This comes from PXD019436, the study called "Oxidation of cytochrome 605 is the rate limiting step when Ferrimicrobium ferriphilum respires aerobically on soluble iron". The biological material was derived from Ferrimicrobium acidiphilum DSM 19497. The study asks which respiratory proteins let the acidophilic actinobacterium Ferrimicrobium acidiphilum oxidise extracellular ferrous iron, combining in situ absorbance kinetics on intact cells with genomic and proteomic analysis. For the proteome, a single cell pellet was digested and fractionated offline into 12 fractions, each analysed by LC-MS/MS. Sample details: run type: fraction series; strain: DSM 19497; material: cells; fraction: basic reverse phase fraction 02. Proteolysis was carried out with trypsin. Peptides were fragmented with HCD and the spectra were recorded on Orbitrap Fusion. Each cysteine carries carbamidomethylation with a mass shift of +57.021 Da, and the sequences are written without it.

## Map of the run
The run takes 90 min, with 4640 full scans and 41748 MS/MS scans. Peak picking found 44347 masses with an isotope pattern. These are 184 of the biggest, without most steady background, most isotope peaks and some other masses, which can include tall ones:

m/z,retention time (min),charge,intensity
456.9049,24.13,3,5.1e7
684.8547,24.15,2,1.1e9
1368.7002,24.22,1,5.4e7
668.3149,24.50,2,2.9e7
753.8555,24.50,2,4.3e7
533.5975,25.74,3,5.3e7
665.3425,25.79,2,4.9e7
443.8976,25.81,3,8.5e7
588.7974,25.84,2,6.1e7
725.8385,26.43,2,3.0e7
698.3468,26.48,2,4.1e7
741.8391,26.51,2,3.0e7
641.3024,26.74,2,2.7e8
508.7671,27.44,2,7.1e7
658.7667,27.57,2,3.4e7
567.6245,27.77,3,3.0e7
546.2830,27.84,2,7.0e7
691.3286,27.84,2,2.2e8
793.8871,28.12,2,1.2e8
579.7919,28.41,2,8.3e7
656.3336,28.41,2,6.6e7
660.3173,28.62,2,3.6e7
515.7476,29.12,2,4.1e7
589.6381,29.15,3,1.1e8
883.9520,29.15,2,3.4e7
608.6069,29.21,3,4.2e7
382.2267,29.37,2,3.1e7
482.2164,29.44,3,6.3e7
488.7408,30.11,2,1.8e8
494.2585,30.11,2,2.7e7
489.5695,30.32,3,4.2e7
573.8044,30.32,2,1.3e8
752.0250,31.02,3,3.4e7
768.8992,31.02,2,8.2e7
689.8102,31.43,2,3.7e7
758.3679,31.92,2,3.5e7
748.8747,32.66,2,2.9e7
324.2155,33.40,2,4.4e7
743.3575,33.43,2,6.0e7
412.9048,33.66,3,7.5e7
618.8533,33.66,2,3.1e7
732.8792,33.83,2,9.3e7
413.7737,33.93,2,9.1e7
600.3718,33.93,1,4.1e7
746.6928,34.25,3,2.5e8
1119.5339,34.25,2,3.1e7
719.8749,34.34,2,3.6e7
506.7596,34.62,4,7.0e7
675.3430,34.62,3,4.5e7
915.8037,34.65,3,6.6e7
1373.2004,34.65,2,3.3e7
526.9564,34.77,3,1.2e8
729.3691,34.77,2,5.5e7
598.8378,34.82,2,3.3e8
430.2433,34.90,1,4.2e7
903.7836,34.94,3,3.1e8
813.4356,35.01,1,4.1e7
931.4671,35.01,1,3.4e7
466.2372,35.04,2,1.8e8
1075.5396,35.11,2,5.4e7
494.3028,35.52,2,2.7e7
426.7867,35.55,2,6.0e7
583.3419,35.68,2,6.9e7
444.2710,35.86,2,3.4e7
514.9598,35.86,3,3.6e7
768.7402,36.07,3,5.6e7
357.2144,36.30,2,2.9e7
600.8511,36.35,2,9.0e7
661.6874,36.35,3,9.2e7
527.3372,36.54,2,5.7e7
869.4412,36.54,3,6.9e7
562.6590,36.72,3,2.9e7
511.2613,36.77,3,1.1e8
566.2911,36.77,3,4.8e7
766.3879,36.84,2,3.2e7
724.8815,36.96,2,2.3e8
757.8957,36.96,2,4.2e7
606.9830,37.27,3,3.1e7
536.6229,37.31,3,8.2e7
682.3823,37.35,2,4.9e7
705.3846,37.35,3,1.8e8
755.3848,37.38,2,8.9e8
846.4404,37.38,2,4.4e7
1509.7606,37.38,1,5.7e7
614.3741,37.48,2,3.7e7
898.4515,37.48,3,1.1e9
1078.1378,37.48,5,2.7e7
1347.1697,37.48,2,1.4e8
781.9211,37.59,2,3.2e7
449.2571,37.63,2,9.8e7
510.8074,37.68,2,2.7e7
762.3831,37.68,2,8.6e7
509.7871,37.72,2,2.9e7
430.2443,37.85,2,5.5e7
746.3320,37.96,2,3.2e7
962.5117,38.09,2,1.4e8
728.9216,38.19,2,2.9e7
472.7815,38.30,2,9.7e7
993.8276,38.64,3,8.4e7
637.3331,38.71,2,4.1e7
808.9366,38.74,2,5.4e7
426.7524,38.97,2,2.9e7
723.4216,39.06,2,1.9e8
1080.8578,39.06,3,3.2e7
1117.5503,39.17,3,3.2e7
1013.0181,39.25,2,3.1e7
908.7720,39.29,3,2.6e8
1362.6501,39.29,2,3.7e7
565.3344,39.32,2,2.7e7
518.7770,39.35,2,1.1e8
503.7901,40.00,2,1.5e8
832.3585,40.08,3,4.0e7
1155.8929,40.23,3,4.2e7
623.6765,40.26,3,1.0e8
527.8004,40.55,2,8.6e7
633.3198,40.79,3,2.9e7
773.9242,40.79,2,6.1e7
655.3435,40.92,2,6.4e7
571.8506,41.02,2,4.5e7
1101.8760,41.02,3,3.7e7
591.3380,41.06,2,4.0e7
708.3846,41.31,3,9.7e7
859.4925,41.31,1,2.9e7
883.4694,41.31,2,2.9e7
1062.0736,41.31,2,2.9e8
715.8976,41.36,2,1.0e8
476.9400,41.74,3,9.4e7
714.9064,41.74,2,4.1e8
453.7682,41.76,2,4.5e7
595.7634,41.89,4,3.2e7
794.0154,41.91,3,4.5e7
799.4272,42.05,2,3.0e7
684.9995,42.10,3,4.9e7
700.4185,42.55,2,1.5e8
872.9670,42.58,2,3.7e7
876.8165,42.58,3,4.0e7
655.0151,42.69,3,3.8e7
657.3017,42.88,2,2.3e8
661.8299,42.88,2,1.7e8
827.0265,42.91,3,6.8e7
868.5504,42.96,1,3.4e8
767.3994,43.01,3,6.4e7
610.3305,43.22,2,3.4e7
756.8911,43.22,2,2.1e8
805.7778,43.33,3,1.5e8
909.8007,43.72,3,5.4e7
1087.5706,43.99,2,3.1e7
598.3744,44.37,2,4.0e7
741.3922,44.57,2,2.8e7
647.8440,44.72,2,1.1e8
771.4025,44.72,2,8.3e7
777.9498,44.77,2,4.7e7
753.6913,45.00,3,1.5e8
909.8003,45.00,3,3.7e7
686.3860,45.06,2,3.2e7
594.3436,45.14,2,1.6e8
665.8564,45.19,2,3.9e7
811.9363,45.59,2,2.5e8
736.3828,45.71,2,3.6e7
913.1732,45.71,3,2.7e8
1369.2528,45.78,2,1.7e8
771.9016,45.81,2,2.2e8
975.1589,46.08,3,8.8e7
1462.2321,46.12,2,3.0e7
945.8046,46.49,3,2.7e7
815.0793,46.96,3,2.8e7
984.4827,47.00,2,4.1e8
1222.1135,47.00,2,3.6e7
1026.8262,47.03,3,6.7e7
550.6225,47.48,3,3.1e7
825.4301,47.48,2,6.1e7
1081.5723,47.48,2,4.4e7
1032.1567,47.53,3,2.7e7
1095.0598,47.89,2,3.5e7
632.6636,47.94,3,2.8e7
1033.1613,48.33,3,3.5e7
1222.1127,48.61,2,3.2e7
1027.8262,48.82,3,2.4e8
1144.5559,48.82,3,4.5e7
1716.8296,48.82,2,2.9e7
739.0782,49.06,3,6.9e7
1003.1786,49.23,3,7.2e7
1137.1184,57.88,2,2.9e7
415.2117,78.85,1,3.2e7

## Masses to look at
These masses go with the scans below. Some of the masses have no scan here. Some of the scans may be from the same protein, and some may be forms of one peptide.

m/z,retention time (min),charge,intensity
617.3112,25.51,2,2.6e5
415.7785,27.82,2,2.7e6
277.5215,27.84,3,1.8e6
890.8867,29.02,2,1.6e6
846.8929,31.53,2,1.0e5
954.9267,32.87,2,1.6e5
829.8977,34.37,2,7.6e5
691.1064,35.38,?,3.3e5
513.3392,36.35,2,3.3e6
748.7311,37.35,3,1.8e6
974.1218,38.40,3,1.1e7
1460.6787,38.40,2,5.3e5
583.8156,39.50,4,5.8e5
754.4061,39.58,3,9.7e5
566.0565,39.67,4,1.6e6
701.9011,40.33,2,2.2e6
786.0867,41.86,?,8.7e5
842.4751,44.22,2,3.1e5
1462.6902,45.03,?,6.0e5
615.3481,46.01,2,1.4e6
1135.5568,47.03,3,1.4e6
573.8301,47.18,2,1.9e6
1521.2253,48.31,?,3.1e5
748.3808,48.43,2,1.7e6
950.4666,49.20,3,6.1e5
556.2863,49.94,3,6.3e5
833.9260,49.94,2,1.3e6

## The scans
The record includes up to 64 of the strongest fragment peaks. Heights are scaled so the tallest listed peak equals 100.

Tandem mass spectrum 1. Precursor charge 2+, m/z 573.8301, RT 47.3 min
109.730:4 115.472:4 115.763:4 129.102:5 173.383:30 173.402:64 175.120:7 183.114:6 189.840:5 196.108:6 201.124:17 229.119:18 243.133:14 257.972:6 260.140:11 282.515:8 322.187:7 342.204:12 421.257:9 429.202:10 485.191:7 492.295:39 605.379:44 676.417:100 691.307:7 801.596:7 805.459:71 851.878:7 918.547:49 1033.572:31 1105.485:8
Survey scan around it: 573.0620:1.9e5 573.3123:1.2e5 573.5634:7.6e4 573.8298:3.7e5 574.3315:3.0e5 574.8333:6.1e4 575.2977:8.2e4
Fragment matches:
676.417 → y6
805.459 → y7
918.547 → y8
605.379 → y5
492.295 → y4
1033.572 → y9
229.119 → b2
201.124 → a2
243.133 → int. LE
342.204 → b3
429.202 → int. DLEA
421.257 → y3
175.120 → y1
322.187 → y2
Ranked matches: {"LDLEALAVFR": "99%"}
Source protein: Protease synthase and sporulation protein PAI 2 (paiB, A0A0D8FRE6)

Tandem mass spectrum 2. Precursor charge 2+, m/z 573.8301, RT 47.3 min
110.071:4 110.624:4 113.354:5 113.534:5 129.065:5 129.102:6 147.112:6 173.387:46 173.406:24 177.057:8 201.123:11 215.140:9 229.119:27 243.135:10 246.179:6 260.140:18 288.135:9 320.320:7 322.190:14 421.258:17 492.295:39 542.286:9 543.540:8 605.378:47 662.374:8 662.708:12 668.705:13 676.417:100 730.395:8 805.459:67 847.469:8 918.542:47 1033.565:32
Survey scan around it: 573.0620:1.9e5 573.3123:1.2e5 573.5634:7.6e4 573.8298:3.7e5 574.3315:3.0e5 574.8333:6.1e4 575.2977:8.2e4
Same precursor as scan 1 and at about the same time. The peaks in common include that scan's y2, y3, y4, y5, y6, y7, y8 and y9.
Fragment matches:
676.417 → y6
805.459 → y7
605.378 → y5
918.542 → y8
492.295 → y4
1033.565 → y9
229.119 → b2
421.258 → y3
322.190 → y2
201.123 → a2
243.135 → int. LE
215.140 → int. LE-CO
542.286 → b5
Ranked matches: {"LDLEALAVFR": "99%"}
Source protein: Protease synthase and sporulation protein PAI 2 (paiB, A0A0D8FRE6)

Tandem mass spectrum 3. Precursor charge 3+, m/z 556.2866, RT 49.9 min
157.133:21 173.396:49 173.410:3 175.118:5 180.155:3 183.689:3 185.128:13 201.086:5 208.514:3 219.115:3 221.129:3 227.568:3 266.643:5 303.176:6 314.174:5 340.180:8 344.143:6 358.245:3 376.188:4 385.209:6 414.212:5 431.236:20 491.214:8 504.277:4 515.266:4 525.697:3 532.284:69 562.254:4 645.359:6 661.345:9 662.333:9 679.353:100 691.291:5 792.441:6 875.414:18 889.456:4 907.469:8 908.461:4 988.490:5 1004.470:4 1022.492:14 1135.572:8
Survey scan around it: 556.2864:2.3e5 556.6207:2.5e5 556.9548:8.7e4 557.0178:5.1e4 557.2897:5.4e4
Fragment matches:
679.353 → y5
532.284 → b5
157.133 → a2
431.236 → y3
875.414 → b8
1022.492 → y8
185.128 → b2
661.345 → y5-H2O
662.333 → y5-NH3
491.214 → int. FLDD
340.180 → y5++
1135.572 → b10
907.469 → y7
792.441 → y6
385.209 → b4
303.176 → y2
344.143 → int. LDD
645.359 → b6
201.086 → int. EA
266.643 → y4++
175.118 → y1
314.174 → b3
988.490 → b9
414.212 → y3-NH3
889.456 → y7-H2O
376.188 → int. FLD
1004.470 → y8-H2O
515.266 → y4-NH3
219.115 → int. AF
Ranked matches: {"ALEAFLDDIFTQQR": "99%"}
Source protein: Circularly permuted ATP-grasp type 2 domain-containing protein (FEAC_01590, A0A0D8FZ02)

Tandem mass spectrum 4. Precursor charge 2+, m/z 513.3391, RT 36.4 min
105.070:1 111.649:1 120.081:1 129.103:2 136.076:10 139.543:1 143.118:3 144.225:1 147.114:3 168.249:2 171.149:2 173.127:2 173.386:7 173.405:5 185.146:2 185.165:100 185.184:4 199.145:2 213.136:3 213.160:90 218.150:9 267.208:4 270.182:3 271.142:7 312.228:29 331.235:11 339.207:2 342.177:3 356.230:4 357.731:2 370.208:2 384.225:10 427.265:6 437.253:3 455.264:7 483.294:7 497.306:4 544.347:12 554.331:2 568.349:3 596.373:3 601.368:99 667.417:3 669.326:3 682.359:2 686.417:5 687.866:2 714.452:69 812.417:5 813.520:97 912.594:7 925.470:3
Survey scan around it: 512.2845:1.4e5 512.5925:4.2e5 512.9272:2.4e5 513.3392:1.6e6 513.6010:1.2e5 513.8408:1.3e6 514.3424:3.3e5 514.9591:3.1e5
Fragment matches:
185.165 → a2
601.368 → y7
813.520 → y9
213.160 → b2
714.452 → y8
312.228 → b3
544.347 → y6
331.235 → y3
218.150 → y2
912.594 → y10
271.142 → int. GGGV
596.373 → b7
270.182 → int. VIG
147.114 → y1
129.103 → y1-H2O
357.731 → y8++
199.145 → int. VV
171.149 → int. VV-CO
Ranked matches: {"LVVIGGGVLAK": "99%"}
Source protein: XdhC Rossmann domain-containing protein (FEAC_01950, A0A0D8FY90)

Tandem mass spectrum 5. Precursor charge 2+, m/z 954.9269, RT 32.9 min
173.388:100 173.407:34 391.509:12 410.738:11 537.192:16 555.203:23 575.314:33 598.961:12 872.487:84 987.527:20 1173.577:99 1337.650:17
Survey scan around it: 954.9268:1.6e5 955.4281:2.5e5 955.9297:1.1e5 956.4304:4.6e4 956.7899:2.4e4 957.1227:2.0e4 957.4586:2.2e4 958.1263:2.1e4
Fragment matches:
1173.577 → y11
872.487 → y8
575.314 → y5
555.203 → b6-H2O
987.527 → y9
Ranked matches: {"EVGDDGYGEDPTVSALER": "60%"}
Source protein: L-allo-threonine aldolase (ltaA, A0A0D8FWA9), if the peptide is right

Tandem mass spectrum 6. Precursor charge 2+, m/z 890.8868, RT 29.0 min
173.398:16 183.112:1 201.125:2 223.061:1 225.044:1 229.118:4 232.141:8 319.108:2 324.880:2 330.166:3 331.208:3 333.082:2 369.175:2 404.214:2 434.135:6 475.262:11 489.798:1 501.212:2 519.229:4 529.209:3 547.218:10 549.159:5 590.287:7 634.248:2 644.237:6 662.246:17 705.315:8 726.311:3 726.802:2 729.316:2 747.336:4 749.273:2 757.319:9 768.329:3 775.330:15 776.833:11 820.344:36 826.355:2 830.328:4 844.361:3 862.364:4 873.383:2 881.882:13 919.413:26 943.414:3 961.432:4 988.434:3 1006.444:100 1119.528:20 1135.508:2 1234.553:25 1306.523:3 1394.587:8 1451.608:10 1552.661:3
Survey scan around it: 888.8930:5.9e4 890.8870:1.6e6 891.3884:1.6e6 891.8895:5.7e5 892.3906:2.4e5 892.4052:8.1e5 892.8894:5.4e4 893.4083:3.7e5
Fragment matches: no assignments
Ranked matches: no reliable match

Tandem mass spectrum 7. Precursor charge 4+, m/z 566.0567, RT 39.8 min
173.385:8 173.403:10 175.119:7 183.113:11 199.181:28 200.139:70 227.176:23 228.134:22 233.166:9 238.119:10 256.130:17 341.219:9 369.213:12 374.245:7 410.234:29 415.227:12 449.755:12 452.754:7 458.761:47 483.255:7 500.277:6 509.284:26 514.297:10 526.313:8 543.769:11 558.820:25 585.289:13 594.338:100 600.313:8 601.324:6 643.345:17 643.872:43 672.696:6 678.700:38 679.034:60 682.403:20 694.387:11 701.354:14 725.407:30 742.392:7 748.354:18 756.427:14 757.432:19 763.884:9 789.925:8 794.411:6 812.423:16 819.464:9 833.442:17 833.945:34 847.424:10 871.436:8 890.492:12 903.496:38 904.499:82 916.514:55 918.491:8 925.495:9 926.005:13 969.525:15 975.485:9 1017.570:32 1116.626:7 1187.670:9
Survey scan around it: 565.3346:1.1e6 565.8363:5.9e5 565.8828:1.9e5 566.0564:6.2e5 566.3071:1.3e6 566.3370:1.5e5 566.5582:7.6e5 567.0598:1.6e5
Fragment matches:
594.338 → y11++
200.139 → a2
679.034 → y19+++ isotope
916.514 → y8
458.761 → y8++
643.872 → y12++
678.700 → y19+++
1017.570 → y9
725.407 → y13++
410.234 → y7++
509.284 → y9++
558.820 → y10++
228.134 → b2
682.403 → y6
833.442 → y15++
256.130 → int. PSA
812.423 → b8
585.289 → int. PSALSE
926.005 → y17++ isotope
369.213 → int. LPSA
449.755 → y8-H2O++
238.119 → int. PSA-H2O
1187.670 → y11
925.495 → y17++
975.485 → b9
819.464 → y7
526.313 → y4
789.925 → y14++
175.119 → y1
1116.626 → y10
483.255 → b5
500.277 → y9-H2O++
794.411 → b8-H2O
Ranked matches: {"NLPSALSEYVAVTPHGVTIHR": "99%"}
Source protein: Bifunctional protein PyrR (pyrR, A0A0D8FSU6)
Probable second peptide in the scan: ILFIEVGPNK (2+, m/z 565.33): b2 227.176, b3 374.245, y5 514.297, y6 643.345, y7 756.427, y8 903.496

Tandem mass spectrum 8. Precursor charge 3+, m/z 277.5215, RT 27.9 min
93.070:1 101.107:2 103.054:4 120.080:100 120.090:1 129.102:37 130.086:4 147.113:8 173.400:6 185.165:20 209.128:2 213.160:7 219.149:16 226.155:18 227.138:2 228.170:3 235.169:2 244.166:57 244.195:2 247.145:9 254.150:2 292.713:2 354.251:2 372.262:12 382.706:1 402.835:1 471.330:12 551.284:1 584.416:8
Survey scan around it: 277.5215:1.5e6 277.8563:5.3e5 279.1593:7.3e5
Fragment matches:
120.080 → immonium F
244.166 → y2
129.102 → y1-H2O
185.165 → int. VL-CO
226.155 → y2-H2O
219.149 → a2
471.330 → y4
372.262 → y3
247.145 → b2
584.416 → y5
147.113 → y1
213.160 → int. VL
130.086 → y1-NH3
228.170 → int. VK
354.251 → y3-H2O
227.138 → y2-NH3
292.713 → y5++
101.107 → immonium K
Ranked matches: {"FVLVKPK": "99%"}
Source protein: Inner membrane protein YghB (yghB1, A0A0D8FXS9)

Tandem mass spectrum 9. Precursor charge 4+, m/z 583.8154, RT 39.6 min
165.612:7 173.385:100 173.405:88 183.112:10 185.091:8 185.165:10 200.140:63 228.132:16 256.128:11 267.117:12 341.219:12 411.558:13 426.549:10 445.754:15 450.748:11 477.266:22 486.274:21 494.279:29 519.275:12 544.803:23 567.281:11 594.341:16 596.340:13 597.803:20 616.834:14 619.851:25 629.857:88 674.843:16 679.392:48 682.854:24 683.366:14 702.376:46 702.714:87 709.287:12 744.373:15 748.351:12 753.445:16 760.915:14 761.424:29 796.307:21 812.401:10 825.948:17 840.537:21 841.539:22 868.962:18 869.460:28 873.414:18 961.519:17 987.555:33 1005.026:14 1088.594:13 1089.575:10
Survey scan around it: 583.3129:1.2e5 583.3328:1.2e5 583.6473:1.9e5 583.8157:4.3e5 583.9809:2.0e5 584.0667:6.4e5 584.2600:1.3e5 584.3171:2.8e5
Compared with scan 7, this peptide measures about 71.03 Da heavier. Recurring here: that scan's b2. Moved by the same mass, divided by the ion's charge: scan 7's y6 to 753.445 (y7 here), y7++ to 445.754 (y8++ here), y8 to 987.555 (y9 here), y8++ to 494.279 (y9++ here), y9 to 1088.594 (y10 here).
Fragment matches:
629.857 → y12++
702.714 → y20+++ isotope
200.140 → a2
679.392 → y13++
702.376 → y20+++
987.555 → y9
494.279 → y9++
869.460 → y16++ isotope
544.803 → y10++
868.962 → y16++
228.132 → b2
594.341 → y11++
753.445 → y7
445.754 → y8++
683.366 → b7
760.915 → y14++
596.340 → b6
1088.594 → y10
256.128 → int. PSA
812.401 → b8
Ranked matches: {"NLPSALSEYVAVTPHGVTIHRA": "99%"}
Source protein: Bifunctional protein PyrR (pyrR, A0A0D8FSU6)

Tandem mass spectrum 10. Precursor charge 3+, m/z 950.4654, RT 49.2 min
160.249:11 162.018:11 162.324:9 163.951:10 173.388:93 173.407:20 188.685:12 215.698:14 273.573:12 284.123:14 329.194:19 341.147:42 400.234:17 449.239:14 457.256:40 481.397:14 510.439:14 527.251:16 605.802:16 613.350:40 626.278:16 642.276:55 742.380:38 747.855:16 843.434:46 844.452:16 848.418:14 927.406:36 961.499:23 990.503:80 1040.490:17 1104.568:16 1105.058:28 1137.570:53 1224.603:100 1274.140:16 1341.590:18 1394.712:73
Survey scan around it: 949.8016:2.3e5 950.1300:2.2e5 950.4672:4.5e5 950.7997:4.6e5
Fragment matches:
1224.603 → y12
990.503 → y10
1394.712 → y14
642.276 → b7
1137.570 → y11
843.434 → y9
341.147 → int. PGAD
457.256 → y5
613.350 → y7
742.380 → y8
927.406 → b10
961.499 → y19++
329.194 → y3
1341.590 → b14
400.234 → y4
1274.140 → y26++
527.251 → b6
284.123 → b3-H2O
Ranked matches: {"ATEPGADPSTPLM(ox)GIGLSFFTEGVGAGPR as its M+1 isotope": "90%", "ATEPGADPSTP(ox)LMGIGLSFFTEGVGAGPR as its M+1 isotope": "5%"}
The peaks do not settle the modification site.
Source protein: Carbon monoxide dehydrogenase large chain (cutL2, A0A0D8FV27)

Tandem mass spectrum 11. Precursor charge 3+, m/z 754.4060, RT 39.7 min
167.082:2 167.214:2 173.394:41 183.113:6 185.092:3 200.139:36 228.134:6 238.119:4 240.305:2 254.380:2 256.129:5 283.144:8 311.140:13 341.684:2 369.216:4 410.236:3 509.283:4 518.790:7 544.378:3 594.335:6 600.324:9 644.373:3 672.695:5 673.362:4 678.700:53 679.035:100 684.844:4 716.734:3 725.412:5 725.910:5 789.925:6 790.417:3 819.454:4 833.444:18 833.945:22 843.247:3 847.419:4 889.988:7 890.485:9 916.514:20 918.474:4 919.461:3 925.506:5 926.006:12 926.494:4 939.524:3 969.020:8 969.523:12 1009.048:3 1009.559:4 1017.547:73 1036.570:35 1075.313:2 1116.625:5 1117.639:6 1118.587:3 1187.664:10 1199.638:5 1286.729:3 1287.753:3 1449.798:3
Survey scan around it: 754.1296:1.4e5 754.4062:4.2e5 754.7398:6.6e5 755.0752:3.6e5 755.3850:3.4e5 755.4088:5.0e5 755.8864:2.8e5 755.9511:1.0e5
The same neutral mass as scan 7, in a different charge state and at about the same time. Shared peaks include that scan's y10, y11, y11++, y13++, y14++, y15++, y17++ and y19+++.
Fragment matches:
679.035 → y19+++ isotope
1017.547 → y9
678.700 → y19+++
200.139 → a2
833.945 → y15++ isotope
916.514 → y8
833.444 → y15++
969.523 → y18++ isotope
1187.664 → y11
890.485 → y16++ isotope
969.020 → y18++
889.988 → y16++
789.925 → y14++
594.335 → y11++
228.134 → b2
925.506 → y17++
256.129 → int. PSA
1116.625 → y10
725.910 → y13++ isotope
725.412 → y13++
819.454 → y7
1009.559 → y19-NH3++ isotope
238.119 → int. PSA-H2O
369.216 → int. LPSA
509.283 → y9++
1286.729 → y12
410.236 → y7++
790.417 → b15++
1009.048 → y19-NH3++
1449.798 → y13
Ranked matches: {"NLPSALSEYVAVTPHGVTIHR": "99%"}
Source protein: Bifunctional protein PyrR (pyrR, A0A0D8FSU6)

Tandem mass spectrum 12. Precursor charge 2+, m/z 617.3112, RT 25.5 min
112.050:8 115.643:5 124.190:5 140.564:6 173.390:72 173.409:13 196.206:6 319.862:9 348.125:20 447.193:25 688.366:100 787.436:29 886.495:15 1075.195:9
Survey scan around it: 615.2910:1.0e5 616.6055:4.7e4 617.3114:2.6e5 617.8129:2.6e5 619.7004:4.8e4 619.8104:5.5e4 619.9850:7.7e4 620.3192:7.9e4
Fragment matches:
688.366 → y6
787.436 → y7
447.193 → b4
348.125 → b3
886.495 → y8
Ranked matches: {"AEM(ox)VVPTSEVR": "90%"}
Source protein: Antitoxin (FEAC_10760, A0A0D8FVJ7)

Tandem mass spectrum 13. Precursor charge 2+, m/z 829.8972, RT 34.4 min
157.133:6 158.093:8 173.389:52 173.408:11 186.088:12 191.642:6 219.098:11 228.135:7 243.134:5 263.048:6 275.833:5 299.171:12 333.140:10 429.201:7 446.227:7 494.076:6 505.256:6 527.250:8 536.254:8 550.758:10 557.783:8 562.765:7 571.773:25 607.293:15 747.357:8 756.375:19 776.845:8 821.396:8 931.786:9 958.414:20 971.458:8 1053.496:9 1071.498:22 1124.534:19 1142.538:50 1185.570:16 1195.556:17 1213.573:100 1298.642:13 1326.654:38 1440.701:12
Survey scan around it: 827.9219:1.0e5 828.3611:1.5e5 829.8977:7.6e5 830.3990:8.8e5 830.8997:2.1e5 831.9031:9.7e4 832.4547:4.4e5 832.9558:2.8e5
Fragment matches: no assignments
Ranked matches: no reliable match

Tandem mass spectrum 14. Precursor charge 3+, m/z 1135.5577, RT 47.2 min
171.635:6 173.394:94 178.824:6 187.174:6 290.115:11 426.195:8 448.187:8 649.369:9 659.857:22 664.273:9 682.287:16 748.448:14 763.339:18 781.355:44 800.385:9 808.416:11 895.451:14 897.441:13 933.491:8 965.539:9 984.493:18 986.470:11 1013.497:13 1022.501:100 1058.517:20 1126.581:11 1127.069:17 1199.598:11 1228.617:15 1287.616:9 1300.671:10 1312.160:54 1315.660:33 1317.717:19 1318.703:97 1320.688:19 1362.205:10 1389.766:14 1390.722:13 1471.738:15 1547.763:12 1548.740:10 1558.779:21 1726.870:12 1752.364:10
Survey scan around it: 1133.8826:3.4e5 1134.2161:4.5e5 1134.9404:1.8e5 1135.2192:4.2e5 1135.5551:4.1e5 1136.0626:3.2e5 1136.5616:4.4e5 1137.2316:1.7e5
Fragment matches: no assignments
Ranked matches: not identified

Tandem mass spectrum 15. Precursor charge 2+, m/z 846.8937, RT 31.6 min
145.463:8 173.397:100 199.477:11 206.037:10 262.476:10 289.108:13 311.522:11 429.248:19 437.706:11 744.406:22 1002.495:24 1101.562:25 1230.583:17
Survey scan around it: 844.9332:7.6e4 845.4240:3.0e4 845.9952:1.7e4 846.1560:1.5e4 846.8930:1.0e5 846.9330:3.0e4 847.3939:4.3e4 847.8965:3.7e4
Fragment matches:
1101.562 → y10
1002.495 → y9
744.406 → y7
429.248 → y4
Ranked matches: {"SEVM(ox)EVQ(deam)EPFAPGQK": "90%"}
Source protein: Adenylosuccinate lyase (purB, A0A0D8FWF8)

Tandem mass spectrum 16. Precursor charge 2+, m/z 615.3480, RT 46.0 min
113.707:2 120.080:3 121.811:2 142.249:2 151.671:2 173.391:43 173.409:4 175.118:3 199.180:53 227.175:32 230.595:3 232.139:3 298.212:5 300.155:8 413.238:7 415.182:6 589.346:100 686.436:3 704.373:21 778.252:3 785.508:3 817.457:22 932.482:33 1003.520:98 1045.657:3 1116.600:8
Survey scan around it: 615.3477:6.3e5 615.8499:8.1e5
Fragment matches:
589.346 → y5
1003.520 → y9
199.180 → a2
932.482 → y8
227.175 → b2
817.457 → y7
704.373 → y6
300.155 → int. LAN(deam)
1116.600 → y10
413.238 → b4
415.182 → int. AN(deam)LD
298.212 → b3
120.080 → immonium F
232.139 → y2
175.118 → y1
Ranked matches: {"LLAN(deam)LDPLFGR": "99%"}
Source protein: Adenylosuccinate lyase (purB, A0A0D8FWF8)

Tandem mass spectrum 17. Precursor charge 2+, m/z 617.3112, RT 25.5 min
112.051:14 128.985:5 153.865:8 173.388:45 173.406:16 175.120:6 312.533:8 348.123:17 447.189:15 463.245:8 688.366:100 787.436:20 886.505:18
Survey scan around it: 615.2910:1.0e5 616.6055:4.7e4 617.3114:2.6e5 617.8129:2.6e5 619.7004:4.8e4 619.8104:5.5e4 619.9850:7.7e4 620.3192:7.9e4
The same precursor as scan 12 and at about the same time. The peaks in common include scan 12's b3, b4, y6, y7 and y8.
Fragment matches:
688.366 → y6
787.436 → y7
886.505 → y8
348.123 → b3
447.189 → b4
175.120 → y1
Ranked matches: {"AEM(ox)VVPTSEVR": "90%"}
Source protein: Antitoxin (FEAC_10760, A0A0D8FVJ7)

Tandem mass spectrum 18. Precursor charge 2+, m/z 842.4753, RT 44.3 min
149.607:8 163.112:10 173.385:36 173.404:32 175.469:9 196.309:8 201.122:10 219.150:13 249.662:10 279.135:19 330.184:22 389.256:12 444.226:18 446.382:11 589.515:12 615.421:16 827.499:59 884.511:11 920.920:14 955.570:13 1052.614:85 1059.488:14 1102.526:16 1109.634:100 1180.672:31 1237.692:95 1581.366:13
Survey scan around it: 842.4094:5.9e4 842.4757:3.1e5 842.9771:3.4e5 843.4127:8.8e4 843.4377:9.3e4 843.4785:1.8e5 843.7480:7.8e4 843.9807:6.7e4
Fragment matches:
1109.634 → y11
1237.692 → y13
1052.614 → y10
827.499 → y7
1180.672 → y12
330.184 → b3-H2O
615.421 → y5
201.122 → b2
Ranked matches: {"ISFVGAGPGAPDLITLR": "99%"}
Source protein: Precorrin-4 C(11)-methyltransferase (cobM, A0A0D8FXM2)

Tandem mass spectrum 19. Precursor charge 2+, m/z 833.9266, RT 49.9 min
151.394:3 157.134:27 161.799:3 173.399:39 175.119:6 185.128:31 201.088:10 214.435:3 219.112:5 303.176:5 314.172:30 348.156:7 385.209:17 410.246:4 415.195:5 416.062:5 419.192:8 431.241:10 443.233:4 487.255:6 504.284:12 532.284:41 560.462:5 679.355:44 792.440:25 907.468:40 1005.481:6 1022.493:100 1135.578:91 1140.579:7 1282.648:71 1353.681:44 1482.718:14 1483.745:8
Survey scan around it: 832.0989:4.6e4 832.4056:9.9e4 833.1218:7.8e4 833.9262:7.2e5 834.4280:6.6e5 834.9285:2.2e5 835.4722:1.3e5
Same neutral mass as scan 3, in a different charge state and at about the same time. Recurring here: that scan's b10, y1, y2, y3, y5, y6, y7 and y8.
Fragment matches:
1022.493 → y8
1135.578 → b10
1282.648 → y10
679.355 → y5
1353.681 → y11
532.284 → b5
907.468 → y7
185.128 → b2
314.172 → b3
157.134 → a2
792.440 → y6
385.209 → b4
1482.718 → y12
504.284 → a5
201.088 → int. EA
431.241 → y3
348.156 → int. EAF
175.119 → y1
1005.481 → y8-NH3
219.112 → int. AF
303.176 → y2
Ranked matches: {"ALEAFLDDIFTQQR": "99%"}
Source protein: Circularly permuted ATP-grasp type 2 domain-containing protein (FEAC_01590, A0A0D8FZ02)

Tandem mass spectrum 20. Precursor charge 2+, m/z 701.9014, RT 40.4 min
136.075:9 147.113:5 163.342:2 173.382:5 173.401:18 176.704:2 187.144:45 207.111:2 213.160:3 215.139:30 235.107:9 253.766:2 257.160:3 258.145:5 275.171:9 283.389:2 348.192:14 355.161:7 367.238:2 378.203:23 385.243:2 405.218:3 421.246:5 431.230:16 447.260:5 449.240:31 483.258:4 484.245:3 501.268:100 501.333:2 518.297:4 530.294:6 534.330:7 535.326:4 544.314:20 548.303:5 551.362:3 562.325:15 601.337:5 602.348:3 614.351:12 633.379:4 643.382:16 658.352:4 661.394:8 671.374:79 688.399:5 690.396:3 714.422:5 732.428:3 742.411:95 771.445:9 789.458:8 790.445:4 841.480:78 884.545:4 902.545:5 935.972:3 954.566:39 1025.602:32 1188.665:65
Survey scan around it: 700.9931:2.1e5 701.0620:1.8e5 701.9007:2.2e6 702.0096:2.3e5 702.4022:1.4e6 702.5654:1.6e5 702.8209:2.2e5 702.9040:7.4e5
Fragment matches:
501.268 → y4
742.411 → y7
671.374 → y6
841.480 → y8
1188.665 → y11
187.144 → a2
954.566 → y9
1025.602 → y10
449.240 → b4
215.139 → b2
378.203 → b3
544.314 → b5-H2O
431.230 → b4-H2O
643.382 → b6-H2O
562.325 → b5
348.192 → int. IYA
614.351 → y5
136.075 → immonium Y
235.107 → int. YA
771.445 → b8-H2O
275.171 → y2
661.394 → b6
789.458 → b8
534.330 → a5
355.161 → int. PEQ
147.113 → y1
714.422 → b7-H2O
258.145 → y2-NH3
421.246 → y8++
447.260 → int. YALV
483.258 → y4-H2O
484.245 → y4-NH3
257.160 → y2-H2O
213.160 → int. LV
732.428 → b7
207.111 → int. YA-CO
Ranked matches: {"TIYALVAGLPEQK": "99%"}
Source protein: Carbon monoxide dehydrogenase large chain (cutL2, A0A0D8FV27)

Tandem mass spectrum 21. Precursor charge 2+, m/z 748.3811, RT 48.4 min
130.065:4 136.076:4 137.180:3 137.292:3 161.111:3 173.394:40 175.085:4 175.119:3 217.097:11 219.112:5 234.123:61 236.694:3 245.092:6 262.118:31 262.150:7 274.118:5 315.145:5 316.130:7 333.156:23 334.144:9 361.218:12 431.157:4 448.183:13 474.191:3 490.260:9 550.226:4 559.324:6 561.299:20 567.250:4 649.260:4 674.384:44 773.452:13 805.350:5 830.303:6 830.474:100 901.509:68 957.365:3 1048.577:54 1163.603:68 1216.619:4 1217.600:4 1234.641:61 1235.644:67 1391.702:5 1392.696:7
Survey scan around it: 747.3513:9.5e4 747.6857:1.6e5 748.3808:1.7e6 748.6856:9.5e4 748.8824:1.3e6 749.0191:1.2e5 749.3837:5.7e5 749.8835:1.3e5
Fragment matches:
830.474 → y8
1163.603 → y11
901.509 → y9
1235.644 → y12 isotope
1234.641 → y12
234.123 → a2
1048.577 → y10
674.384 → y6
262.118 → b2
333.156 → b3
561.299 → y5
448.183 → b4
773.452 → y7
361.218 → y3
490.260 → y4
262.150 → y2
316.130 → b3-NH3
245.092 → b2-NH3
315.145 → b3-H2O
219.112 → int. FA
805.350 → b8-NH3
649.260 → b6-NH3
431.157 → b4-NH3
175.119 → y1
Ranked matches: {"NFADFAGVLAEVSR": "99%"}
Source protein: Demethylmenaquinone methyltransferase (ubiE3, A0A0D8FV91)

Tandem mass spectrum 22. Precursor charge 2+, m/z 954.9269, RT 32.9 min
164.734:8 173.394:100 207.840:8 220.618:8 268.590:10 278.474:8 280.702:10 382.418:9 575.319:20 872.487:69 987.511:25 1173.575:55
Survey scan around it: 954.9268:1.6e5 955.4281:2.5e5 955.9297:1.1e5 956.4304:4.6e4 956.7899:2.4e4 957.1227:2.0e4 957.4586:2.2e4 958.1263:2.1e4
Fragment matches:
872.487 → y8
1173.575 → y11
987.511 → y9
575.319 → y5
Ranked matches: {"EVGDDGYGEDPTVSALER": "60%"}
Source protein: L-allo-threonine aldolase (ltaA, A0A0D8FWA9), if the peptide is right

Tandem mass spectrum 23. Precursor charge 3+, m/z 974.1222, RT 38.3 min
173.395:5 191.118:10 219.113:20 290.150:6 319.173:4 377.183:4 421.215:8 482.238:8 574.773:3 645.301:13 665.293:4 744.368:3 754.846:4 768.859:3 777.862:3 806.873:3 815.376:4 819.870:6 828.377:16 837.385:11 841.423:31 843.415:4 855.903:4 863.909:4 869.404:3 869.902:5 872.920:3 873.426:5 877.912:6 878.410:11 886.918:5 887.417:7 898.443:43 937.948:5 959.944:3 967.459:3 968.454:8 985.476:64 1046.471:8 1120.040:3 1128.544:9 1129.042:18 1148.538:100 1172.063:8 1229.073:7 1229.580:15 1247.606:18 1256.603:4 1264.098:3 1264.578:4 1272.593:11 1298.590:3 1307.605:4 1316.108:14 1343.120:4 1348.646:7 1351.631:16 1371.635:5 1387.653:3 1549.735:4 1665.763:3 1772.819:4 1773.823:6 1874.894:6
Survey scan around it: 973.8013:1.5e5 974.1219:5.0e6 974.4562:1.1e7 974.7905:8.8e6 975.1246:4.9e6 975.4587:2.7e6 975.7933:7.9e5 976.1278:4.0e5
Fragment matches:
1148.538 → y10
985.476 → y9
898.443 → y8
841.423 → y7
219.113 → b2
1247.606 → y11
1129.042 → y20++ isotope
828.377 → b16-H2O++
1351.631 → y25++
1229.580 → y22++ isotope
1316.108 → y24++
645.301 → y5
837.385 → b16++
1272.593 → y23++
878.410 → b17-NH3++
191.118 → a2
1128.544 → y20++
1172.063 → y21++
968.454 → b18++
482.238 → y4
1046.471 → b10
421.215 → y7++
1229.073 → y22++
1348.646 → y12
887.417 → b17++ isotope
1874.894 → y17
877.912 → b17-H2O++
290.150 → b3
1773.823 → b17 isotope
886.918 → b17++
937.948 → y17++
1371.635 → b13
319.173 → y3
1772.819 → b17
1549.735 → y14
665.293 → b7
1343.120 → y25-NH3++
1256.603 → b12
377.183 → b4
1307.605 → y24-NH3++
959.944 → b18-NH3++
744.368 → y6
574.773 → y10++
967.459 → y9-H2O
Ranked matches: {"FAASSNSPFHPLDSNTVYSGPVYYSGR": "99%"}
Source protein: Pseudomonalisin (pcp3, A0A0D8FWC4)

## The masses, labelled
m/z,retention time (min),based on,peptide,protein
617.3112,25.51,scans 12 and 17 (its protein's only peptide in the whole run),AEM(ox)VVPTSEVR,Antitoxin (A0A0D8FVJ7) (rests on one peptide)
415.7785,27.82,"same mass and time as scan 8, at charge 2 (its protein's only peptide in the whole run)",FVLVKPK,yghB1 (rests on one peptide)
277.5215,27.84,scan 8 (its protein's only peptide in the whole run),FVLVKPK,yghB1 (rests on one peptide)
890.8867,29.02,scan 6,unknown,-
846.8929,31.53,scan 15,SEVM(ox)EVQ(deam)EPFAPGQK,purB
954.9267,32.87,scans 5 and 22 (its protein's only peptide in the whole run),EVGDDGYGEDPTVSALER (uncertain),"ltaA, if the peptide is right (rests on one peptide)"
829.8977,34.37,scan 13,unknown,-
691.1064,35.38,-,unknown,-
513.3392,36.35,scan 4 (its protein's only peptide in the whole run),LVVIGGGVLAK,XdhC Rossmann domain-containing protein (A0A0D8FY90) (rests on one peptide)
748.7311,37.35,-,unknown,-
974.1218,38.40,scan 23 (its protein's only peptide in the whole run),FAASSNSPFHPLDSNTVYSGPVYYSGR,pcp3 (rests on one peptide)
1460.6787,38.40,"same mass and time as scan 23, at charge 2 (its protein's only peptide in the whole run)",FAASSNSPFHPLDSNTVYSGPVYYSGR,pcp3 (rests on one peptide)
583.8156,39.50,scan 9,NLPSALSEYVAVTPHGVTIHRA,pyrR
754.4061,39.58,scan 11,NLPSALSEYVAVTPHGVTIHR,pyrR
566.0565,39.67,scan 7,NLPSALSEYVAVTPHGVTIHR,pyrR
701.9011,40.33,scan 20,TIYALVAGLPEQK,cutL2
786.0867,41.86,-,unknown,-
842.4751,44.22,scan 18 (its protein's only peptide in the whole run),ISFVGAGPGAPDLITLR,cobM (rests on one peptide)
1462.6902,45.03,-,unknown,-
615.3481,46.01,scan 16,LLAN(deam)LDPLFGR,purB
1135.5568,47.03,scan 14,unknown,-
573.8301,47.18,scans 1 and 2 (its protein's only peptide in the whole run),LDLEALAVFR,paiB (rests on one peptide)
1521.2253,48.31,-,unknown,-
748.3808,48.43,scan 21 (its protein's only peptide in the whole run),NFADFAGVLAEVSR,ubiE3 (rests on one peptide)
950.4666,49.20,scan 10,ATEPGADPSTPLM(ox)GIGLSFFTEGVGAGPR as its M+1 isotope (site uncertain),cutL2
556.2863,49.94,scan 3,ALEAFLDDIFTQQR,Circularly permuted ATP-grasp type 2 domain-containing protein (A0A0D8FZ02)
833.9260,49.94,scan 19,ALEAFLDDIFTQQR,Circularly permuted ATP-grasp type 2 domain-containing protein (A0A0D8FZ02)

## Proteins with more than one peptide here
- Scans 7, 9 and 11: 2 peptides of Bifunctional protein PyrR (pyrR, A0A0D8FSU6). These scans cover residues 155-176 of its 176 residues.
- Scans 10 and 20: 2 peptides of Carbon monoxide dehydrogenase large chain (cutL2, A0A0D8FV27). These scans cover residues 238-250 and 461-489 of its 807 residues.
- Scans 15 and 16: 2 peptides of Adenylosuccinate lyase (purB, A0A0D8FWF8). These scans cover residues 250-264 and 419-429 of its 442 residues.